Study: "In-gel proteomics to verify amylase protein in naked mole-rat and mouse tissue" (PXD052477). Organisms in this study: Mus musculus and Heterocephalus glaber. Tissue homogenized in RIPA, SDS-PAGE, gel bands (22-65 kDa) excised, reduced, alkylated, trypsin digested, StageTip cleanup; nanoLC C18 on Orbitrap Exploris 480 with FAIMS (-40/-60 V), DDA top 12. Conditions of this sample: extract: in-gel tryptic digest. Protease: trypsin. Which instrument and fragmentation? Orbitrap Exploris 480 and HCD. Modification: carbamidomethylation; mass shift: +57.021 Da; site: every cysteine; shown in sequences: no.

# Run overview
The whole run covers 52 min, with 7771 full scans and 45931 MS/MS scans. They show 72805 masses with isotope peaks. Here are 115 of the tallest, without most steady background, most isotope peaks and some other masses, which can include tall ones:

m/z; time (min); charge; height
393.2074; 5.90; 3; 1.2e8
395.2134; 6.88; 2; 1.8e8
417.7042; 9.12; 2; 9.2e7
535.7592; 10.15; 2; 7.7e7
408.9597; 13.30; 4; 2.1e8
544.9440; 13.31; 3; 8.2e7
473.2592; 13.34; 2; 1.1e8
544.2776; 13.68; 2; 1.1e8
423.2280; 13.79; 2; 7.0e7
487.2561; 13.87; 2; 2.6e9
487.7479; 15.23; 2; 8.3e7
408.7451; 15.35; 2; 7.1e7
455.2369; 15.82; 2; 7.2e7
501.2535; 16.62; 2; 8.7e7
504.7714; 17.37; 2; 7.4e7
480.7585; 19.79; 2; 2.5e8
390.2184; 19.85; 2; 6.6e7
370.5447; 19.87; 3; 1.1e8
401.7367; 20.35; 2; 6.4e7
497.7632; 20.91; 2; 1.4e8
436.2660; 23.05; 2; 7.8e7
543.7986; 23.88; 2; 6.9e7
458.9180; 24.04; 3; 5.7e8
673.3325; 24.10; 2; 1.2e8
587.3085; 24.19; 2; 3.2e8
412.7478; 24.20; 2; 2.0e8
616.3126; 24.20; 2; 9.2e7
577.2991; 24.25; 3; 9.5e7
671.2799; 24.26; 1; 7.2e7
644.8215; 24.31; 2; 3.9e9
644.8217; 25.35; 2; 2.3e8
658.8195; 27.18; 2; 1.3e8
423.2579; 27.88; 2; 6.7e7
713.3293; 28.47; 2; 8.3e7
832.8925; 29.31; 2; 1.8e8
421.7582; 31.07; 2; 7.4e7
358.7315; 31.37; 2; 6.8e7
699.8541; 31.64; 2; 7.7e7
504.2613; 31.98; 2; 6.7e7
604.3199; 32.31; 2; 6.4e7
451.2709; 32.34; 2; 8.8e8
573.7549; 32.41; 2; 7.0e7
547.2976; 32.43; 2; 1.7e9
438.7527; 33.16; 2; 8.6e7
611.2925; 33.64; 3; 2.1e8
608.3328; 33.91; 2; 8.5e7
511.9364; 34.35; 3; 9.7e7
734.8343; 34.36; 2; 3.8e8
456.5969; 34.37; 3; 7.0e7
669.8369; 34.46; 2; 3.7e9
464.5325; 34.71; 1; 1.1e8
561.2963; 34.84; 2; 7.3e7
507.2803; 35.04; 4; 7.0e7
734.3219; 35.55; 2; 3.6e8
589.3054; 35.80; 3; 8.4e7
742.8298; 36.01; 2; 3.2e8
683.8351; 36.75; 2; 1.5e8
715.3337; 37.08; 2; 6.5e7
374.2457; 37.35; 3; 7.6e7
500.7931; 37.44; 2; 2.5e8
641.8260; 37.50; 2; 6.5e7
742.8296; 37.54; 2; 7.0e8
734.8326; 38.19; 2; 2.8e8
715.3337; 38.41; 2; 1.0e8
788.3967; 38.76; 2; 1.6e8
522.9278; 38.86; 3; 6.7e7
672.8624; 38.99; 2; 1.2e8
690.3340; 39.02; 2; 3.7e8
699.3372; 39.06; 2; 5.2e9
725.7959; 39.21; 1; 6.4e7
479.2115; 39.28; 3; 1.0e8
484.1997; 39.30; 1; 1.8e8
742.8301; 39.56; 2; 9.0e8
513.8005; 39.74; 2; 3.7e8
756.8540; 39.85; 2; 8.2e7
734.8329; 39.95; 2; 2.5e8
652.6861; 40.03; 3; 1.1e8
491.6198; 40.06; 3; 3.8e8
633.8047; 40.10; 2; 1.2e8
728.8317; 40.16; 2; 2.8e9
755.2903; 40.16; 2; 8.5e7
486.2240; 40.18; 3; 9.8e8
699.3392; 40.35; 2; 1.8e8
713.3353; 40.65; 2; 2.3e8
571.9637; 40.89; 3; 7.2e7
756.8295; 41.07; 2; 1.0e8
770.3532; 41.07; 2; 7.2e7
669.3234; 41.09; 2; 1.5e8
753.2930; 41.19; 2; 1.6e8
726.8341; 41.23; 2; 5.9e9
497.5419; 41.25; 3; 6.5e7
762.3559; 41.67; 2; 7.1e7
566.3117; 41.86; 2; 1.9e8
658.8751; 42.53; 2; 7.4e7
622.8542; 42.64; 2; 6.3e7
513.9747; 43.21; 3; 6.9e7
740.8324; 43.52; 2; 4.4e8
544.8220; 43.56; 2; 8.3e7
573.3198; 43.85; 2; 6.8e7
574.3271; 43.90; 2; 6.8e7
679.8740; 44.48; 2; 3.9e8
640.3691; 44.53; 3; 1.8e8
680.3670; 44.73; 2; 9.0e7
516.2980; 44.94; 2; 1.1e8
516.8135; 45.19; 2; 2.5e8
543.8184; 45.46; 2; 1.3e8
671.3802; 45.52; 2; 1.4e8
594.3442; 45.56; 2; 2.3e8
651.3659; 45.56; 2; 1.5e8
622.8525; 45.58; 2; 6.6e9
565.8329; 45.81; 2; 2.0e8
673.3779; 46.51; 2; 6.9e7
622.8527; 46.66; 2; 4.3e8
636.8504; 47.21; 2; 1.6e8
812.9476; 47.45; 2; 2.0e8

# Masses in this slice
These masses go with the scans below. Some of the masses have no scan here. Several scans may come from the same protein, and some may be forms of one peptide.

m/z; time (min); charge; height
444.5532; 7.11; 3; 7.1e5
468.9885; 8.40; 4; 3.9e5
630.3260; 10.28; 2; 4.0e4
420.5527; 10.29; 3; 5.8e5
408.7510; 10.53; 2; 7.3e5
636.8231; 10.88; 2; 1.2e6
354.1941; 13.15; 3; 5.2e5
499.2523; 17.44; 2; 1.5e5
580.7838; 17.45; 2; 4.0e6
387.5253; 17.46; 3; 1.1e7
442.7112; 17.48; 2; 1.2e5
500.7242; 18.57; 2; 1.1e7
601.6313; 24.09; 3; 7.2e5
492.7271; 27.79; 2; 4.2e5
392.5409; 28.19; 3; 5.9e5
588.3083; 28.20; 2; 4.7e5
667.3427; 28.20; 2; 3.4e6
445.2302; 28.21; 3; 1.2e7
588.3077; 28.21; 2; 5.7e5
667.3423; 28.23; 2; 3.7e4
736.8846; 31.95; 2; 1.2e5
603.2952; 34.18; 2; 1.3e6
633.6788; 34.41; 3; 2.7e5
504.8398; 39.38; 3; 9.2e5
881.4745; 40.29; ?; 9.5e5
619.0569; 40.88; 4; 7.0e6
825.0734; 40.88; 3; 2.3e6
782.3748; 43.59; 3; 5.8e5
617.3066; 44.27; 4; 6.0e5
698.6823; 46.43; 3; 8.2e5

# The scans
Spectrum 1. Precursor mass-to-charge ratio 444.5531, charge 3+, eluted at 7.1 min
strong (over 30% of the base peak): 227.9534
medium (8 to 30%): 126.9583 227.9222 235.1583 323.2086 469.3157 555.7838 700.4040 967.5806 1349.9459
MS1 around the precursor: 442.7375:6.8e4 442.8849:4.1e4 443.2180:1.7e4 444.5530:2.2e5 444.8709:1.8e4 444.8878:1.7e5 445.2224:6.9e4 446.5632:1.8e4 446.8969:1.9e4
Annotated peaks:
mz,ion
235.1583,y4^2
323.2086,int PPK
469.3157,y4
700.4040,y7
Possible sequences: {"ANEDTTSGSPPKK": "possible, 60%"}

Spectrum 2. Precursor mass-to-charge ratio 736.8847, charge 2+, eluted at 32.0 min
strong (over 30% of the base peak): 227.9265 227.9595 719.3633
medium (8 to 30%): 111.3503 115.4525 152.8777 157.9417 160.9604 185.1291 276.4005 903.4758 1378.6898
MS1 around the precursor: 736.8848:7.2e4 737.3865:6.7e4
Annotated peaks:
mz,ion
185.1291,b2
719.3633,y7
903.4758,y9
Possible sequences: {"LAAEGQAIDGAELSK": "possible, 60%"}

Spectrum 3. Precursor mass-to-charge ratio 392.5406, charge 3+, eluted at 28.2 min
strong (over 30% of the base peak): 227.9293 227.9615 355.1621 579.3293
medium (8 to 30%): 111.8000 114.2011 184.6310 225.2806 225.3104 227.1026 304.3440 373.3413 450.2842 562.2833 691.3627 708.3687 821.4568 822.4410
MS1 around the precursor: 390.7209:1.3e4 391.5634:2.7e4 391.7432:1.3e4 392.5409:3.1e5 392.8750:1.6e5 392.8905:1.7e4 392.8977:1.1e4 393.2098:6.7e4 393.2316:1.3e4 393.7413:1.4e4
Annotated peaks:
mz,ion
227.1026,b2
355.1621,b3
450.2842,y3
579.3293,y4
708.3687,y5
821.4568,y6
Possible sequences: {"PEQLEEFRK": "confident, 99%"}

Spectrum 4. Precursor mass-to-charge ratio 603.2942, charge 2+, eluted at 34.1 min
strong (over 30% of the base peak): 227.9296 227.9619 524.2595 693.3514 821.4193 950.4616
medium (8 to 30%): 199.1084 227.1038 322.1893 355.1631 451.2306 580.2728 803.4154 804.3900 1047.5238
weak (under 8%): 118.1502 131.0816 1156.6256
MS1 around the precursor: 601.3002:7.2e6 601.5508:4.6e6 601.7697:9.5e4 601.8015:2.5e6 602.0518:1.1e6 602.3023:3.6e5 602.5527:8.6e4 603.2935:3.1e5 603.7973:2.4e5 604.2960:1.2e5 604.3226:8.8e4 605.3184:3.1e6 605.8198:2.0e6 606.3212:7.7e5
Annotated peaks:
mz,ion
131.0816,a2
199.1084,int PE-CO
227.1038,int PE
322.1893,y2
355.1631,int PEQ
451.2306,y3
524.2595,y8^2
580.2728,y4
693.3514,y5
803.4154,y6-H2O
804.3900,y6-NH3
821.4193,y6
950.4616,y7
1047.5238,y8
Possible sequences: {"ASPEQLEEFR": "confident, 99%"}

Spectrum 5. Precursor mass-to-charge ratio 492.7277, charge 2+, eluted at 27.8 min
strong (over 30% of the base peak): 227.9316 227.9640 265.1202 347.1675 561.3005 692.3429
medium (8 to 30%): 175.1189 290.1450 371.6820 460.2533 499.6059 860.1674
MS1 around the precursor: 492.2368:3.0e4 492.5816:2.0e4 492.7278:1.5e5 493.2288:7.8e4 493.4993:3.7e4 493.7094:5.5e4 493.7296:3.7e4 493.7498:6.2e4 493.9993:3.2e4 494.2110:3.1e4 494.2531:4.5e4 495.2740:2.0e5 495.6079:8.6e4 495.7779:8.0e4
Annotated peaks:
mz,ion
175.1189,y1
265.1202,a2
290.1450,y2
347.1675,y3
460.2533,y4
561.3005,y5
692.3429,y6
Possible sequences: {"EYMTIGDR": "confident, 99%"}

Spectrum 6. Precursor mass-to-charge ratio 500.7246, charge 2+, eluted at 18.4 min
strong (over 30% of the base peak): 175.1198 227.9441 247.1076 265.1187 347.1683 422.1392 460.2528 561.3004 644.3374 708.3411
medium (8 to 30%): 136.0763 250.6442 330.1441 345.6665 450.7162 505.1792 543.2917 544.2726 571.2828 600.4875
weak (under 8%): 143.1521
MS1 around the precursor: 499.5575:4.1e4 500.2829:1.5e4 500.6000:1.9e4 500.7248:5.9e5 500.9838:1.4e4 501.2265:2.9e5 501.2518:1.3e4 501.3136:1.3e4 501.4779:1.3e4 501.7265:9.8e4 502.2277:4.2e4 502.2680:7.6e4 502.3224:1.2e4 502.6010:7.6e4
Compared with scan 5, this peptide measures about 15.99 Da heavier. Recurring here: scan 5's y1, y3, y4 and y5. Moved by the same mass: that scan's y6 to 708.3411.
Annotated peaks:
mz,ion
136.0763,imm Y
175.1198,y1
265.1187,a2
330.1441,y3-NH3
345.6665,y6-H2O^2
347.1683,y3
422.1392,b3-H2O
460.2528,y4
543.2917,y5-H2O
544.2726,y5-NH3
561.3004,y5
644.3374,y6-CH4SO
708.3411,y6
Possible sequences: {"EYM(+15.99)TIGDR": "confident, 99%"}

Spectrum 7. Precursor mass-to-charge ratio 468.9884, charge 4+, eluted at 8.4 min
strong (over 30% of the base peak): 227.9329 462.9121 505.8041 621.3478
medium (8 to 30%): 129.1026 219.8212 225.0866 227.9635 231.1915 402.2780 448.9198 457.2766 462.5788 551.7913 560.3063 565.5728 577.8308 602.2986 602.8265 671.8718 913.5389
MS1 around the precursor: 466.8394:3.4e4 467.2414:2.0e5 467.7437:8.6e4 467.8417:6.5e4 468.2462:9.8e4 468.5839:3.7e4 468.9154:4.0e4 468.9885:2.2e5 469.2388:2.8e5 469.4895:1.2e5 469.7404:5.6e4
Annotated peaks:
mz,ion
129.1026,y1-H2O
457.2766,y9^2
505.8041,y10^2
560.3063,y6
577.8308,y12^2
621.3478,y13^2
671.8718,y14^2
Possible sequences: {"ANEDTTSGSPPKKSTAGPK": "probable, 90%"}

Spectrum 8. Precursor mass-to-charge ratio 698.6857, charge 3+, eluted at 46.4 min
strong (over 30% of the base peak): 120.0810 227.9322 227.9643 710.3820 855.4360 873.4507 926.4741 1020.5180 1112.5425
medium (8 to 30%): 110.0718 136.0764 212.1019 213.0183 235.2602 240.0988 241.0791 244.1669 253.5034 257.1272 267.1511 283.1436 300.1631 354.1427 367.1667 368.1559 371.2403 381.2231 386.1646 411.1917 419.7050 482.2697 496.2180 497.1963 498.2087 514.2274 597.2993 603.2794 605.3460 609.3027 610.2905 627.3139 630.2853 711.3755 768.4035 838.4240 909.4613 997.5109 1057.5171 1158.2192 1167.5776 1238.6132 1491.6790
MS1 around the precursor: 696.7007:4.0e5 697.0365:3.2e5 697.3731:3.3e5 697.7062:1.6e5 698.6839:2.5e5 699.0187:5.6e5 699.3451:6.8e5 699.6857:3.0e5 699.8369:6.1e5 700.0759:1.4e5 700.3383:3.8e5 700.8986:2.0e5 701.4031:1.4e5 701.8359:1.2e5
Annotated peaks:
mz,ion
110.0718,imm H
120.0810,imm F
136.0764,imm Y
240.0988,b3-NH3
244.1669,y2
257.1272,b3
354.1427,int DTH
367.1667,b4-H2O
368.1559,b4-NH3
381.2231,y3
482.2697,y4
496.2180,b5-H2O
497.1963,b5-NH3
514.2274,b5
597.2993,y5
609.3027,b6-H2O
610.2905,b6-NH3
627.3139,b6
710.3820,y6
855.4360,y14^2
873.4507,y7
1020.5180,y8
1167.5776,y9
1238.6132,y10
Possible sequences: {"QGAQEIQTAFFYLDTHPK": "confident, 99%"}

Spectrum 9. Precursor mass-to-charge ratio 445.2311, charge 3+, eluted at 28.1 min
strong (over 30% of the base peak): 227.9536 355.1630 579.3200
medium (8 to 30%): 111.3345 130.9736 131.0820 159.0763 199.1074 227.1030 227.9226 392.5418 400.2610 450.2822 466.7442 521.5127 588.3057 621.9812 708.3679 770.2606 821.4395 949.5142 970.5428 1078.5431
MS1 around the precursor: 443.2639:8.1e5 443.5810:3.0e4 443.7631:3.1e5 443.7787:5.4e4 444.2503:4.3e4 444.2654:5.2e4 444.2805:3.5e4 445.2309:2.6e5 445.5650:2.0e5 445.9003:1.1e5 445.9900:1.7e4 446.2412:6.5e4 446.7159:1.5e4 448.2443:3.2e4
Against scan 4, this peptide measures about 128.10 Da heavier. Moved by the same mass: scan 4's y2 to 450.2822 (y3 here), y3 to 579.3200 (y4 here), y4 to 708.3679 (y5 here), y5 to 821.4395 (y6 here), y6 to 949.5142 (y7 here).
Annotated peaks:
mz,ion
131.0820,a2
159.0763,b2
199.1074,int PE-CO
227.1030,int PE
355.1630,int PEQ
392.5418,y9^3
450.2822,y3
466.7442,y7-NH3^2
579.3200,y4
588.3057,y9^2
708.3679,y5
821.4395,y6
949.5142,y7
1078.5431,y8
Possible sequences: {"ASPEQLEEFRK": "confident, 99%"}

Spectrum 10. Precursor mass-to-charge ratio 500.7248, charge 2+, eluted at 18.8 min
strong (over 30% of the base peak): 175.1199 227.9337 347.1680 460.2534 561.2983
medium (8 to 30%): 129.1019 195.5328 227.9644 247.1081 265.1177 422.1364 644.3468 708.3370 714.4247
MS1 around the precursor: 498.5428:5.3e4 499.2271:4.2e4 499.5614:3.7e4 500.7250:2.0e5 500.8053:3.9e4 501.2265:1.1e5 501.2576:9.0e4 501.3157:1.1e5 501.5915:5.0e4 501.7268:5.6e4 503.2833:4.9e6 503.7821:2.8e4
Same precursor as scan 6 and at about the same time. Shared peaks include that scan's y1, y3, y4, y5 and y6.
Annotated peaks:
mz,ion
175.1199,y1
265.1177,a2
347.1680,y3
422.1364,b3-H2O
460.2534,y4
561.2983,y5
708.3370,y6
Possible sequences: {"EYM(+15.99)TIGDR": "confident, 99%"}

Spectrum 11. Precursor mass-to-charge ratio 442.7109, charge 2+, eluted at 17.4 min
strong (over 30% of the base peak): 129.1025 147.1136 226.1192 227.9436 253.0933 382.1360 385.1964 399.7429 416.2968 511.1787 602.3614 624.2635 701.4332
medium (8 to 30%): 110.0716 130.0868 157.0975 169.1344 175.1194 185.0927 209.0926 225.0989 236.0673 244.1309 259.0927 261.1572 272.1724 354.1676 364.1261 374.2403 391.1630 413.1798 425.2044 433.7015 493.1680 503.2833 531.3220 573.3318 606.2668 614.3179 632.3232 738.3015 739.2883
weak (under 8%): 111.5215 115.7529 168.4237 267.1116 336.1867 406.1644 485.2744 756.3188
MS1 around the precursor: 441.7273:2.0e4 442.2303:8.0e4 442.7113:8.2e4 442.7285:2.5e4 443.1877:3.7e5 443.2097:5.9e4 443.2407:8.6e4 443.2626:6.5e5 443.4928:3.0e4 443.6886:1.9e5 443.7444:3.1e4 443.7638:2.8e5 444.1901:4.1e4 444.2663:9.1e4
Annotated peaks:
mz,ion
110.0716,imm H
129.1025,y1-H2O
130.0868,y1-NH3
147.1136,y1
225.0989,a2
244.1309,y2-NH3
253.0933,b2
259.0927,int EE
261.1572,y2
267.1116,int HE
364.1261,b3-H2O
374.2403,y3
382.1360,b3
385.1964,y6^2
433.7015,prec-H2O^2
485.2744,y4-H2O
493.1680,b4-H2O
503.2833,y4
511.1787,b4
614.3179,y5-H2O
624.2635,b5
632.3232,y5
738.3015,b6
Possible sequences: {"DHEELNK": "confident, 99%"}

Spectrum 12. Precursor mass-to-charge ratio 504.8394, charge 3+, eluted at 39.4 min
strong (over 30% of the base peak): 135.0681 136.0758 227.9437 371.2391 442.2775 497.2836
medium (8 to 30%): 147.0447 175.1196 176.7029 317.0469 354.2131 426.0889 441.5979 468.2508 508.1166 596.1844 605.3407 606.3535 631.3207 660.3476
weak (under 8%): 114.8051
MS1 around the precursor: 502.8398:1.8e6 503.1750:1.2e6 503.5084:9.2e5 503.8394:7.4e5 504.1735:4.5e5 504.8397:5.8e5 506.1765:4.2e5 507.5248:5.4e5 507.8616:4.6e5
Annotated peaks: no ion series assigned
Possible sequences: unknown

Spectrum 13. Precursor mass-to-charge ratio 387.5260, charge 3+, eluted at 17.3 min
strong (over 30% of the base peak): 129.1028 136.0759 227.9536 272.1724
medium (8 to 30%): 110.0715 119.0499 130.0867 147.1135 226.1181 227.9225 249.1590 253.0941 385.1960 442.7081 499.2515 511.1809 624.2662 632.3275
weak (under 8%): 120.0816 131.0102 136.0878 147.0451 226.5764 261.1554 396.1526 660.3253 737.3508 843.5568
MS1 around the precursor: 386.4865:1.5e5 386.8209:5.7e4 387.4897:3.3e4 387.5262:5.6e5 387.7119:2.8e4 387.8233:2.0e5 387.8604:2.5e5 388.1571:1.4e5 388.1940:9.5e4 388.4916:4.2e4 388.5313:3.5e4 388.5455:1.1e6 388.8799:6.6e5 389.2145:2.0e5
Compared with scan 11, this peptide measures about 276.15 Da heavier. The two peak together, so the shorter may have broken off the longer in the ion source. The peaks in common include scan 11's y1, y2, y5 and y6^2.
Annotated peaks:
mz,ion
110.0715,imm H
129.1028,y1-H2O
130.0867,y1-NH3
136.0759,imm Y
147.1135,y1
249.1590,a2
253.0941,int DH
261.1554,y2
385.1960,y6^2
396.1526,int HEE
442.7081,y7^2
499.2515,y8^2
511.1809,int DHEE
632.3275,y5
Possible sequences: {"YIDHEELNK": "confident, 99%"}

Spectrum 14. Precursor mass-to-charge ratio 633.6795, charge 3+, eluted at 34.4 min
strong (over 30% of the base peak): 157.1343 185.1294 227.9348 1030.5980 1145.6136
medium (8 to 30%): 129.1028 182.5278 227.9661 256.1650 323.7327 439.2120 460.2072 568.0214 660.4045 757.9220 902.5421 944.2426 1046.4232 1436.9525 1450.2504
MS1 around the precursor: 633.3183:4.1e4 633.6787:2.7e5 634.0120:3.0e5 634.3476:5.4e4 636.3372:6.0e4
Annotated peaks:
mz,ion
129.1028,y1-H2O
157.1343,a2
185.1294,b2
256.1650,b3
660.4045,y6
757.9220,y15^2
902.5421,y8
1030.5980,y10
1145.6136,y11
Possible sequences: {"LAAEGQAIDGAELSKGQLK": "probable, 90%"}

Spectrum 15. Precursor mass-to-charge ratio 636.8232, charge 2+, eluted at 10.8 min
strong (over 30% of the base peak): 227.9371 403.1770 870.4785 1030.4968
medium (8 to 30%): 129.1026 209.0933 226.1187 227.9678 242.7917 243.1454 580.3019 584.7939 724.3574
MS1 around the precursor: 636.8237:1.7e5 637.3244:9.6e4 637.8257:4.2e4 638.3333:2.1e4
Annotated peaks:
mz,ion
129.1026,y1-H2O
226.1187,b2-NH3
243.1454,b2
403.1770,b3
724.3574,b6-NH3
870.4785,y7
1030.4968,y8
Possible sequences: {"NKCPLQQQEK": "possible, 60%"}

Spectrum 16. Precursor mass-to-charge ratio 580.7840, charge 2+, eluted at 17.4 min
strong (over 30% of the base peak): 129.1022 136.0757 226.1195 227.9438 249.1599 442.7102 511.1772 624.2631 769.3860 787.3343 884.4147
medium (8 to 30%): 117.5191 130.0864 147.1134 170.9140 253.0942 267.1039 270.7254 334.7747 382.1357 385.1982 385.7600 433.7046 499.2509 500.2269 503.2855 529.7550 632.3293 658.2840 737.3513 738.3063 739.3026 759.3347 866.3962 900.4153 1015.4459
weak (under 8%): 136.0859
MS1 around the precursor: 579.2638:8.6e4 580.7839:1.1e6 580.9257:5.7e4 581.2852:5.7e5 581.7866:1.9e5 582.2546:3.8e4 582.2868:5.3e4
The same neutral mass as scan 13, in a different charge state and at about the same time. The peaks in common include that scan's y1, y5, y6^2, y7^2 and y8^2.
Annotated peaks:
mz,ion
129.1022,y1-H2O
130.0864,y1-NH3
136.0757,imm Y
147.1134,y1
249.1599,a2
253.0942,int DH
382.1357,int DHE
385.1982,y6^2
433.7046,y7-H2O^2
442.7102,y7^2
499.2509,y8^2
503.2855,y4
511.1772,int DHEE
632.3293,y5
658.2840,b5
759.3347,a6
769.3860,y6
787.3343,b6
866.3962,y7-H2O
884.4147,y7
900.4153,b7
Possible sequences: {"YIDHEELNK": "confident, 99%"}

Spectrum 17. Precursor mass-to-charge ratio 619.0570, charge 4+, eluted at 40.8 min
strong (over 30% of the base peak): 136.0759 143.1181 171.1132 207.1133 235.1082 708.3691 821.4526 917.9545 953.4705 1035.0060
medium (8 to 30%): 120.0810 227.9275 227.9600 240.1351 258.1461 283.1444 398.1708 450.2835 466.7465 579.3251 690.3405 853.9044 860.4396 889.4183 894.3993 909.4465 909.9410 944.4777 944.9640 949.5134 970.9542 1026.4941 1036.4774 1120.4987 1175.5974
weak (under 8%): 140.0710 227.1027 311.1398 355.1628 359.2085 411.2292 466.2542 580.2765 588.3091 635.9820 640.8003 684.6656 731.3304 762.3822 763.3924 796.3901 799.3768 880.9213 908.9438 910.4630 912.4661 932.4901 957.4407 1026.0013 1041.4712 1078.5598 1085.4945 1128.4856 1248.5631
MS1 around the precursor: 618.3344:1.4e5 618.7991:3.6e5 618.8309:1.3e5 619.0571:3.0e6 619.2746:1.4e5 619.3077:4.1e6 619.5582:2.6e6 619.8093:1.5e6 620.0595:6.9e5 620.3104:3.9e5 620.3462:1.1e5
Against scan 9, this peptide measures about 1139.53 Da heavier. Recurring here: that scan's y3, y4, y5, y6, y7, y8 and y9^2.
Annotated peaks:
mz,ion
120.0810,imm F
136.0759,imm Y
143.1181,a2
171.1132,b2
207.1133,int SF-CO
227.1027,int PE
235.1082,int SF
240.1351,b3-H2O
258.1461,b3
283.1444,int FY-CO
311.1398,int FY
355.1628,int PEQ
398.1708,int SFY
411.2292,y6^2
450.2835,y3
466.2542,y7-H2O^2
466.7465,y7-NH3^2
579.3251,y4
588.3091,y9^2
635.9820,y16^3
640.8003,b12-H2O^2
690.3405,y17^3
708.3691,y5
821.4526,y6
860.4396,y14^2
908.9438,y15-H2O^2
909.4465,y15-NH3^2
909.9410,y15-NH3^2+i
917.9545,y15^2
932.4901,y7-NH3
944.4777,y16-H2O^2
944.9640,y16-NH3^2
949.5134,y7
953.4705,y16^2
1026.0013,y17-H2O^2
1026.4941,y17-NH3^2
1035.0060,y17^2
1078.5598,y8
1175.5974,y9
Possible sequences: {"GLSFYADTERASPEQLEEFRK": "confident, 99%"}

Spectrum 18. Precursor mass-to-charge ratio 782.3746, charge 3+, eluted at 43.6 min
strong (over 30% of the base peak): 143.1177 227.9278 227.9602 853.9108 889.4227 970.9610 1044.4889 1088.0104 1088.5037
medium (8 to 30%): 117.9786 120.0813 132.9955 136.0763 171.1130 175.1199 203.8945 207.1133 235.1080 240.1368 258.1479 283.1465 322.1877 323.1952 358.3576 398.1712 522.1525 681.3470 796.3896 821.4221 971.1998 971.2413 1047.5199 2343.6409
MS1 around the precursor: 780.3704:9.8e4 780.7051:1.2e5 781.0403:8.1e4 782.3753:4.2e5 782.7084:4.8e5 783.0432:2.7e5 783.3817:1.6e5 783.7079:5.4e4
Against scan 17, the neutral mass is about 128.10 Da lighter. Recurring here: that scan's b2 and b3. Moved by the same mass, divided by the ion's charge: that scan's y3 to 322.1877 (y2 here), y7 to 821.4221 (y6 here), y9 to 1047.5199 (y8 here), y14^2 to 796.3896 (y13^2 here), y15^2 to 853.9108 (y14^2 here).
Annotated peaks:
mz,ion
120.0813,imm F
136.0763,imm Y
143.1177,a2
171.1130,b2
175.1199,y1
207.1133,int SF-CO
235.1080,int SF
240.1368,b3-H2O
258.1479,b3
322.1877,y2
398.1712,int SFY
681.3470,y11^2
796.3896,y13^2
821.4221,y6
853.9108,y14^2
889.4227,y15^2
970.9610,y16^2
1044.4889,y17^2
1047.5199,y8
1088.0104,y18^2
1088.5037,y18^2+i
Possible sequences: {"GLSFYADTERASPEQLEEFR": "confident, 99%"}

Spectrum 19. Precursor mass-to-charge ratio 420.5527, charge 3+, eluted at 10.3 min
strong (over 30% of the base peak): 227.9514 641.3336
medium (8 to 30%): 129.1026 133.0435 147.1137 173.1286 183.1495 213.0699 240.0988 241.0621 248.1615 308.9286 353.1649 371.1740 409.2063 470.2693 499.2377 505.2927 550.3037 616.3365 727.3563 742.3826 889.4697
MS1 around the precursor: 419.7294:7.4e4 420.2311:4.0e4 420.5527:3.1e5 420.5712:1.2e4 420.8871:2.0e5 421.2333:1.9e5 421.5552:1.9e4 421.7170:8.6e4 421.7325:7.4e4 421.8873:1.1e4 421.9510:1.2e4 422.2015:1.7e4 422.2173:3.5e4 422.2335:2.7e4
Annotated peaks:
mz,ion
129.1026,y1-H2O
133.0435,a1
147.1137,y1
248.1615,y2
353.1649,b3-H2O
371.1740,b3
499.2377,b4
505.2927,y4
550.3037,y9^2
616.3365,y5-NH3
889.4697,y7
Possible sequences: {"CPLQQQEKTK": "probable, 95%"}

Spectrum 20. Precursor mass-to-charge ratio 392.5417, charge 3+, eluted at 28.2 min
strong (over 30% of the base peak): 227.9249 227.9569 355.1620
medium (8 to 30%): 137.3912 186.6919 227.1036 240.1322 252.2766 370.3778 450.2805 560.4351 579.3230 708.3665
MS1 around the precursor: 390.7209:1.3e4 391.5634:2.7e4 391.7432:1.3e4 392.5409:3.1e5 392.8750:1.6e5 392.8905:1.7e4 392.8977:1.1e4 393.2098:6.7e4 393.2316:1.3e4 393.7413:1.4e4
Same precursor as scan 3 and at about the same time. Recurring here: scan 3's b2, b3, y3, y4 and y5.
Annotated peaks:
mz,ion
227.1036,b2
355.1620,b3
450.2805,y3
579.3230,y4
708.3665,y5
Possible sequences: {"PEQLEEFRK": "confident, 99%"}

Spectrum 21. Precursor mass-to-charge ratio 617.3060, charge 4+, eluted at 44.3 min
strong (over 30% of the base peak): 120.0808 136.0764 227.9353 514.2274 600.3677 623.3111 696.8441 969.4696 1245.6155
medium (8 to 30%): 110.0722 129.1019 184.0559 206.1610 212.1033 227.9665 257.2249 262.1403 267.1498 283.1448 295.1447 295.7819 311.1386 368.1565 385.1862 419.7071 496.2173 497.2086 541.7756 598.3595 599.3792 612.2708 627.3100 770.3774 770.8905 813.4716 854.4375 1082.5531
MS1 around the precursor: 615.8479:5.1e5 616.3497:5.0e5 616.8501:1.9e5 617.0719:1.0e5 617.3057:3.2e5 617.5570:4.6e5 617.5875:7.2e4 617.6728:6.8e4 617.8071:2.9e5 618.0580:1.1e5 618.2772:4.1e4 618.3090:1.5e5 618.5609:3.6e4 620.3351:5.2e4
Relative to scan 8, this peptide measures about 372.16 Da heavier. The peaks in common include scan 8's b5 and b6. Moved by the same mass: that scan's y4 to 854.4375 (y7 here), y5 to 969.4696 (y8 here), y6 to 1082.5531 (y9 here), y7 to 1245.6155 (y10 here).
Annotated peaks:
mz,ion
110.0722,imm H
120.0808,imm F
129.1019,y1-H2O
136.0764,imm Y
262.1403,y2
267.1498,int FF-CO
283.1448,int FY-CO
295.1447,int FF
311.1386,int FY
368.1565,b4-NH3
385.1862,b4
496.2173,b5-H2O
514.2274,b5
541.7756,y9^2
623.3111,y10^2
627.3100,b6
696.8441,y11^2
770.3774,y12^2
854.4375,y7
969.4696,y8
1082.5531,y9
1245.6155,y10
Possible sequences: {"QGAQEIQTAFFYLDTHPKEDK": "confident, 99%"}

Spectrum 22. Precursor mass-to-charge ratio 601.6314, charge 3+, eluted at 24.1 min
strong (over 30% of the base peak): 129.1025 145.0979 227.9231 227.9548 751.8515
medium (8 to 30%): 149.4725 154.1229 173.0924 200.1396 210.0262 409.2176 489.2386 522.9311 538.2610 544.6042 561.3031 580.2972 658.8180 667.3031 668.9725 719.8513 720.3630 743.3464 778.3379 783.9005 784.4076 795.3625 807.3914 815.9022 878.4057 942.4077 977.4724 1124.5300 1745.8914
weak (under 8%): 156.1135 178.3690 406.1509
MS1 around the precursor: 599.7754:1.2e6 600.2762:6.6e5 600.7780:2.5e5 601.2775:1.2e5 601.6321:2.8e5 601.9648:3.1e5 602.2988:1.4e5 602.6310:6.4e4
Annotated peaks:
mz,ion
145.0979,a2
173.0924,b2
409.2176,y3
538.2610,y4
580.2972,prec-CH4SO^3
658.8180,y10^2
667.3031,y5
719.8513,y12-CH4SO^2
751.8515,y12^2
778.3379,y6-NH3
783.9005,y13-CH4SO^2
784.4076,y13-CH4SO^2+i
795.3625,y6
807.3914,y13-NH3^2
815.9022,y13^2
878.4057,y7-CH4SO
942.4077,y7
977.4724,y8-CH4SO
1124.5300,y9-CH4SO
Possible sequences: {"TAKGEKFVM(+15.99)QEEFSR": "confident, 99%"}

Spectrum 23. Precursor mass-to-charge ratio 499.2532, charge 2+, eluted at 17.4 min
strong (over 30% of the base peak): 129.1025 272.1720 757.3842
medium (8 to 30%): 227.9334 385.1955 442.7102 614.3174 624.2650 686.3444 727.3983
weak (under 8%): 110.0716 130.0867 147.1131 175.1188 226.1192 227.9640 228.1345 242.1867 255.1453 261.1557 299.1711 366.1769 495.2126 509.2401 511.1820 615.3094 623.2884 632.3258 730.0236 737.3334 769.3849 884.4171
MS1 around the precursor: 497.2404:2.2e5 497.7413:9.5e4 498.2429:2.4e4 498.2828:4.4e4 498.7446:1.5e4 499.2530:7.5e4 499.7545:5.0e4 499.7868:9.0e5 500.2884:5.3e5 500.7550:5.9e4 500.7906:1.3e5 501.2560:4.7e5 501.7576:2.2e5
Compared with scan 11, this peptide measures about 113.08 Da heavier. The peaks in common include scan 11's y1, y2, y5 and y6^2. Shifted by that mass: that scan's b2 to 366.1769 (b3 here), b4 to 624.2650 (b5 here).
Annotated peaks:
mz,ion
110.0716,imm H
129.1025,y1-H2O
130.0867,y1-NH3
147.1131,y1
261.1557,y2
366.1769,b3
385.1955,y6^2
442.7102,y7^2
509.2401,int HEEL
511.1820,int DHEE
614.3174,y5-H2O
624.2650,b5
632.3258,y5
769.3849,y6
884.4171,y7
Possible sequences: {"IDHEELNK": "confident, 99%"}

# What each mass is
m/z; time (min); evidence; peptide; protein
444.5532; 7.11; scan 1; ANEDTTSGSPPKK (uncertain); Api5, if the peptide is right
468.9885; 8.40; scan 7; ANEDTTSGSPPKKSTAGPK; Api5
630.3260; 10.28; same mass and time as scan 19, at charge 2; CPLQQQEKTK; Alpha-1-acid glycoprotein 1 (A0AAX6QW93)
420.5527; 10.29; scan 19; CPLQQQEKTK; Alpha-1-acid glycoprotein 1 (A0AAX6QW93)
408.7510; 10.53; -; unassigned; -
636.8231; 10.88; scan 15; NKCPLQQQEK (uncertain); Alpha-1-acid glycoprotein 1 (A0AAX6QW93), if the peptide is right
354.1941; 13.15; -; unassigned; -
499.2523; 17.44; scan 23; IDHEELNK; HSP90AB1
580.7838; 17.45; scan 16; YIDHEELNK; HSP90AB1
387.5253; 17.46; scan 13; YIDHEELNK; HSP90AB1
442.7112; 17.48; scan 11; DHEELNK; HSP90AB1
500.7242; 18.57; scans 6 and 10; EYM(+15.99)TIGDR; Alpha-1-acid glycoprotein 1 (A0AAX6QW93)
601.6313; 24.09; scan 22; TAKGEKFVM(+15.99)QEEFSR; Pdia3
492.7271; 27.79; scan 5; EYMTIGDR; Alpha-1-acid glycoprotein 1 (A0AAX6QW93)
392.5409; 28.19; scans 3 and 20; PEQLEEFRK; Alpha-1-acid glycoprotein 1 (A0AAX6QW93)
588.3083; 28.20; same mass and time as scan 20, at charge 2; PEQLEEFRK; Alpha-1-acid glycoprotein 1 (A0AAX6QW93)
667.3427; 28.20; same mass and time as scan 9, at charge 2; ASPEQLEEFRK; Alpha-1-acid glycoprotein 1 (A0AAX6QW93)
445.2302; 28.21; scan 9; ASPEQLEEFRK; Alpha-1-acid glycoprotein 1 (A0AAX6QW93)
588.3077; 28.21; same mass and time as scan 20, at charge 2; PEQLEEFRK; Alpha-1-acid glycoprotein 1 (A0AAX6QW93)
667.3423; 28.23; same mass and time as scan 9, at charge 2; ASPEQLEEFRK; Alpha-1-acid glycoprotein 1 (A0AAX6QW93)
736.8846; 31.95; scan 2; LAAEGQAIDGAELSK (uncertain); Wdr37, if the peptide is right
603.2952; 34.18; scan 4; ASPEQLEEFR; Alpha-1-acid glycoprotein 1 (A0AAX6QW93)
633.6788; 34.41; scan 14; LAAEGQAIDGAELSKGQLK; Wdr37
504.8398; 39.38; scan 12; unassigned; -
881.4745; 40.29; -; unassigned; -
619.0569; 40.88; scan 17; GLSFYADTERASPEQLEEFRK; Alpha-1-acid glycoprotein 1 (A0AAX6QW93)
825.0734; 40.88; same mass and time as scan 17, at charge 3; GLSFYADTERASPEQLEEFRK; Alpha-1-acid glycoprotein 1 (A0AAX6QW93)
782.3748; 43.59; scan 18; GLSFYADTERASPEQLEEFR; Alpha-1-acid glycoprotein 1 (A0AAX6QW93)
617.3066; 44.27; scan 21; QGAQEIQTAFFYLDTHPKEDK; Alpha-1-acid glycoprotein 1 (A0AAX6QW93)
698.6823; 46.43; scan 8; QGAQEIQTAFFYLDTHPK; Alpha-1-acid glycoprotein 1 (A0AAX6QW93)

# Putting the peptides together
- Scans 3, 4, 5, 6, 8, 9, 10, 17, 18, 19, 20 and 21: 9 peptides of Alpha-1-acid glycoprotein 1 (LOC101726398, A0AAX6QW93, Heterocephalus glaber). These scans cover residues 57-77, 82-89, 141-161 and 183-192 of its 197 residues. Scan 15 may belong here too.
- Scans 11, 13, 16 and 23: 3 peptides of Heat shock protein HSP 90-beta (HSP90AB1, A0A0P6JH54, Heterocephalus glaber). These scans cover residues 276-284 of its 724 residues.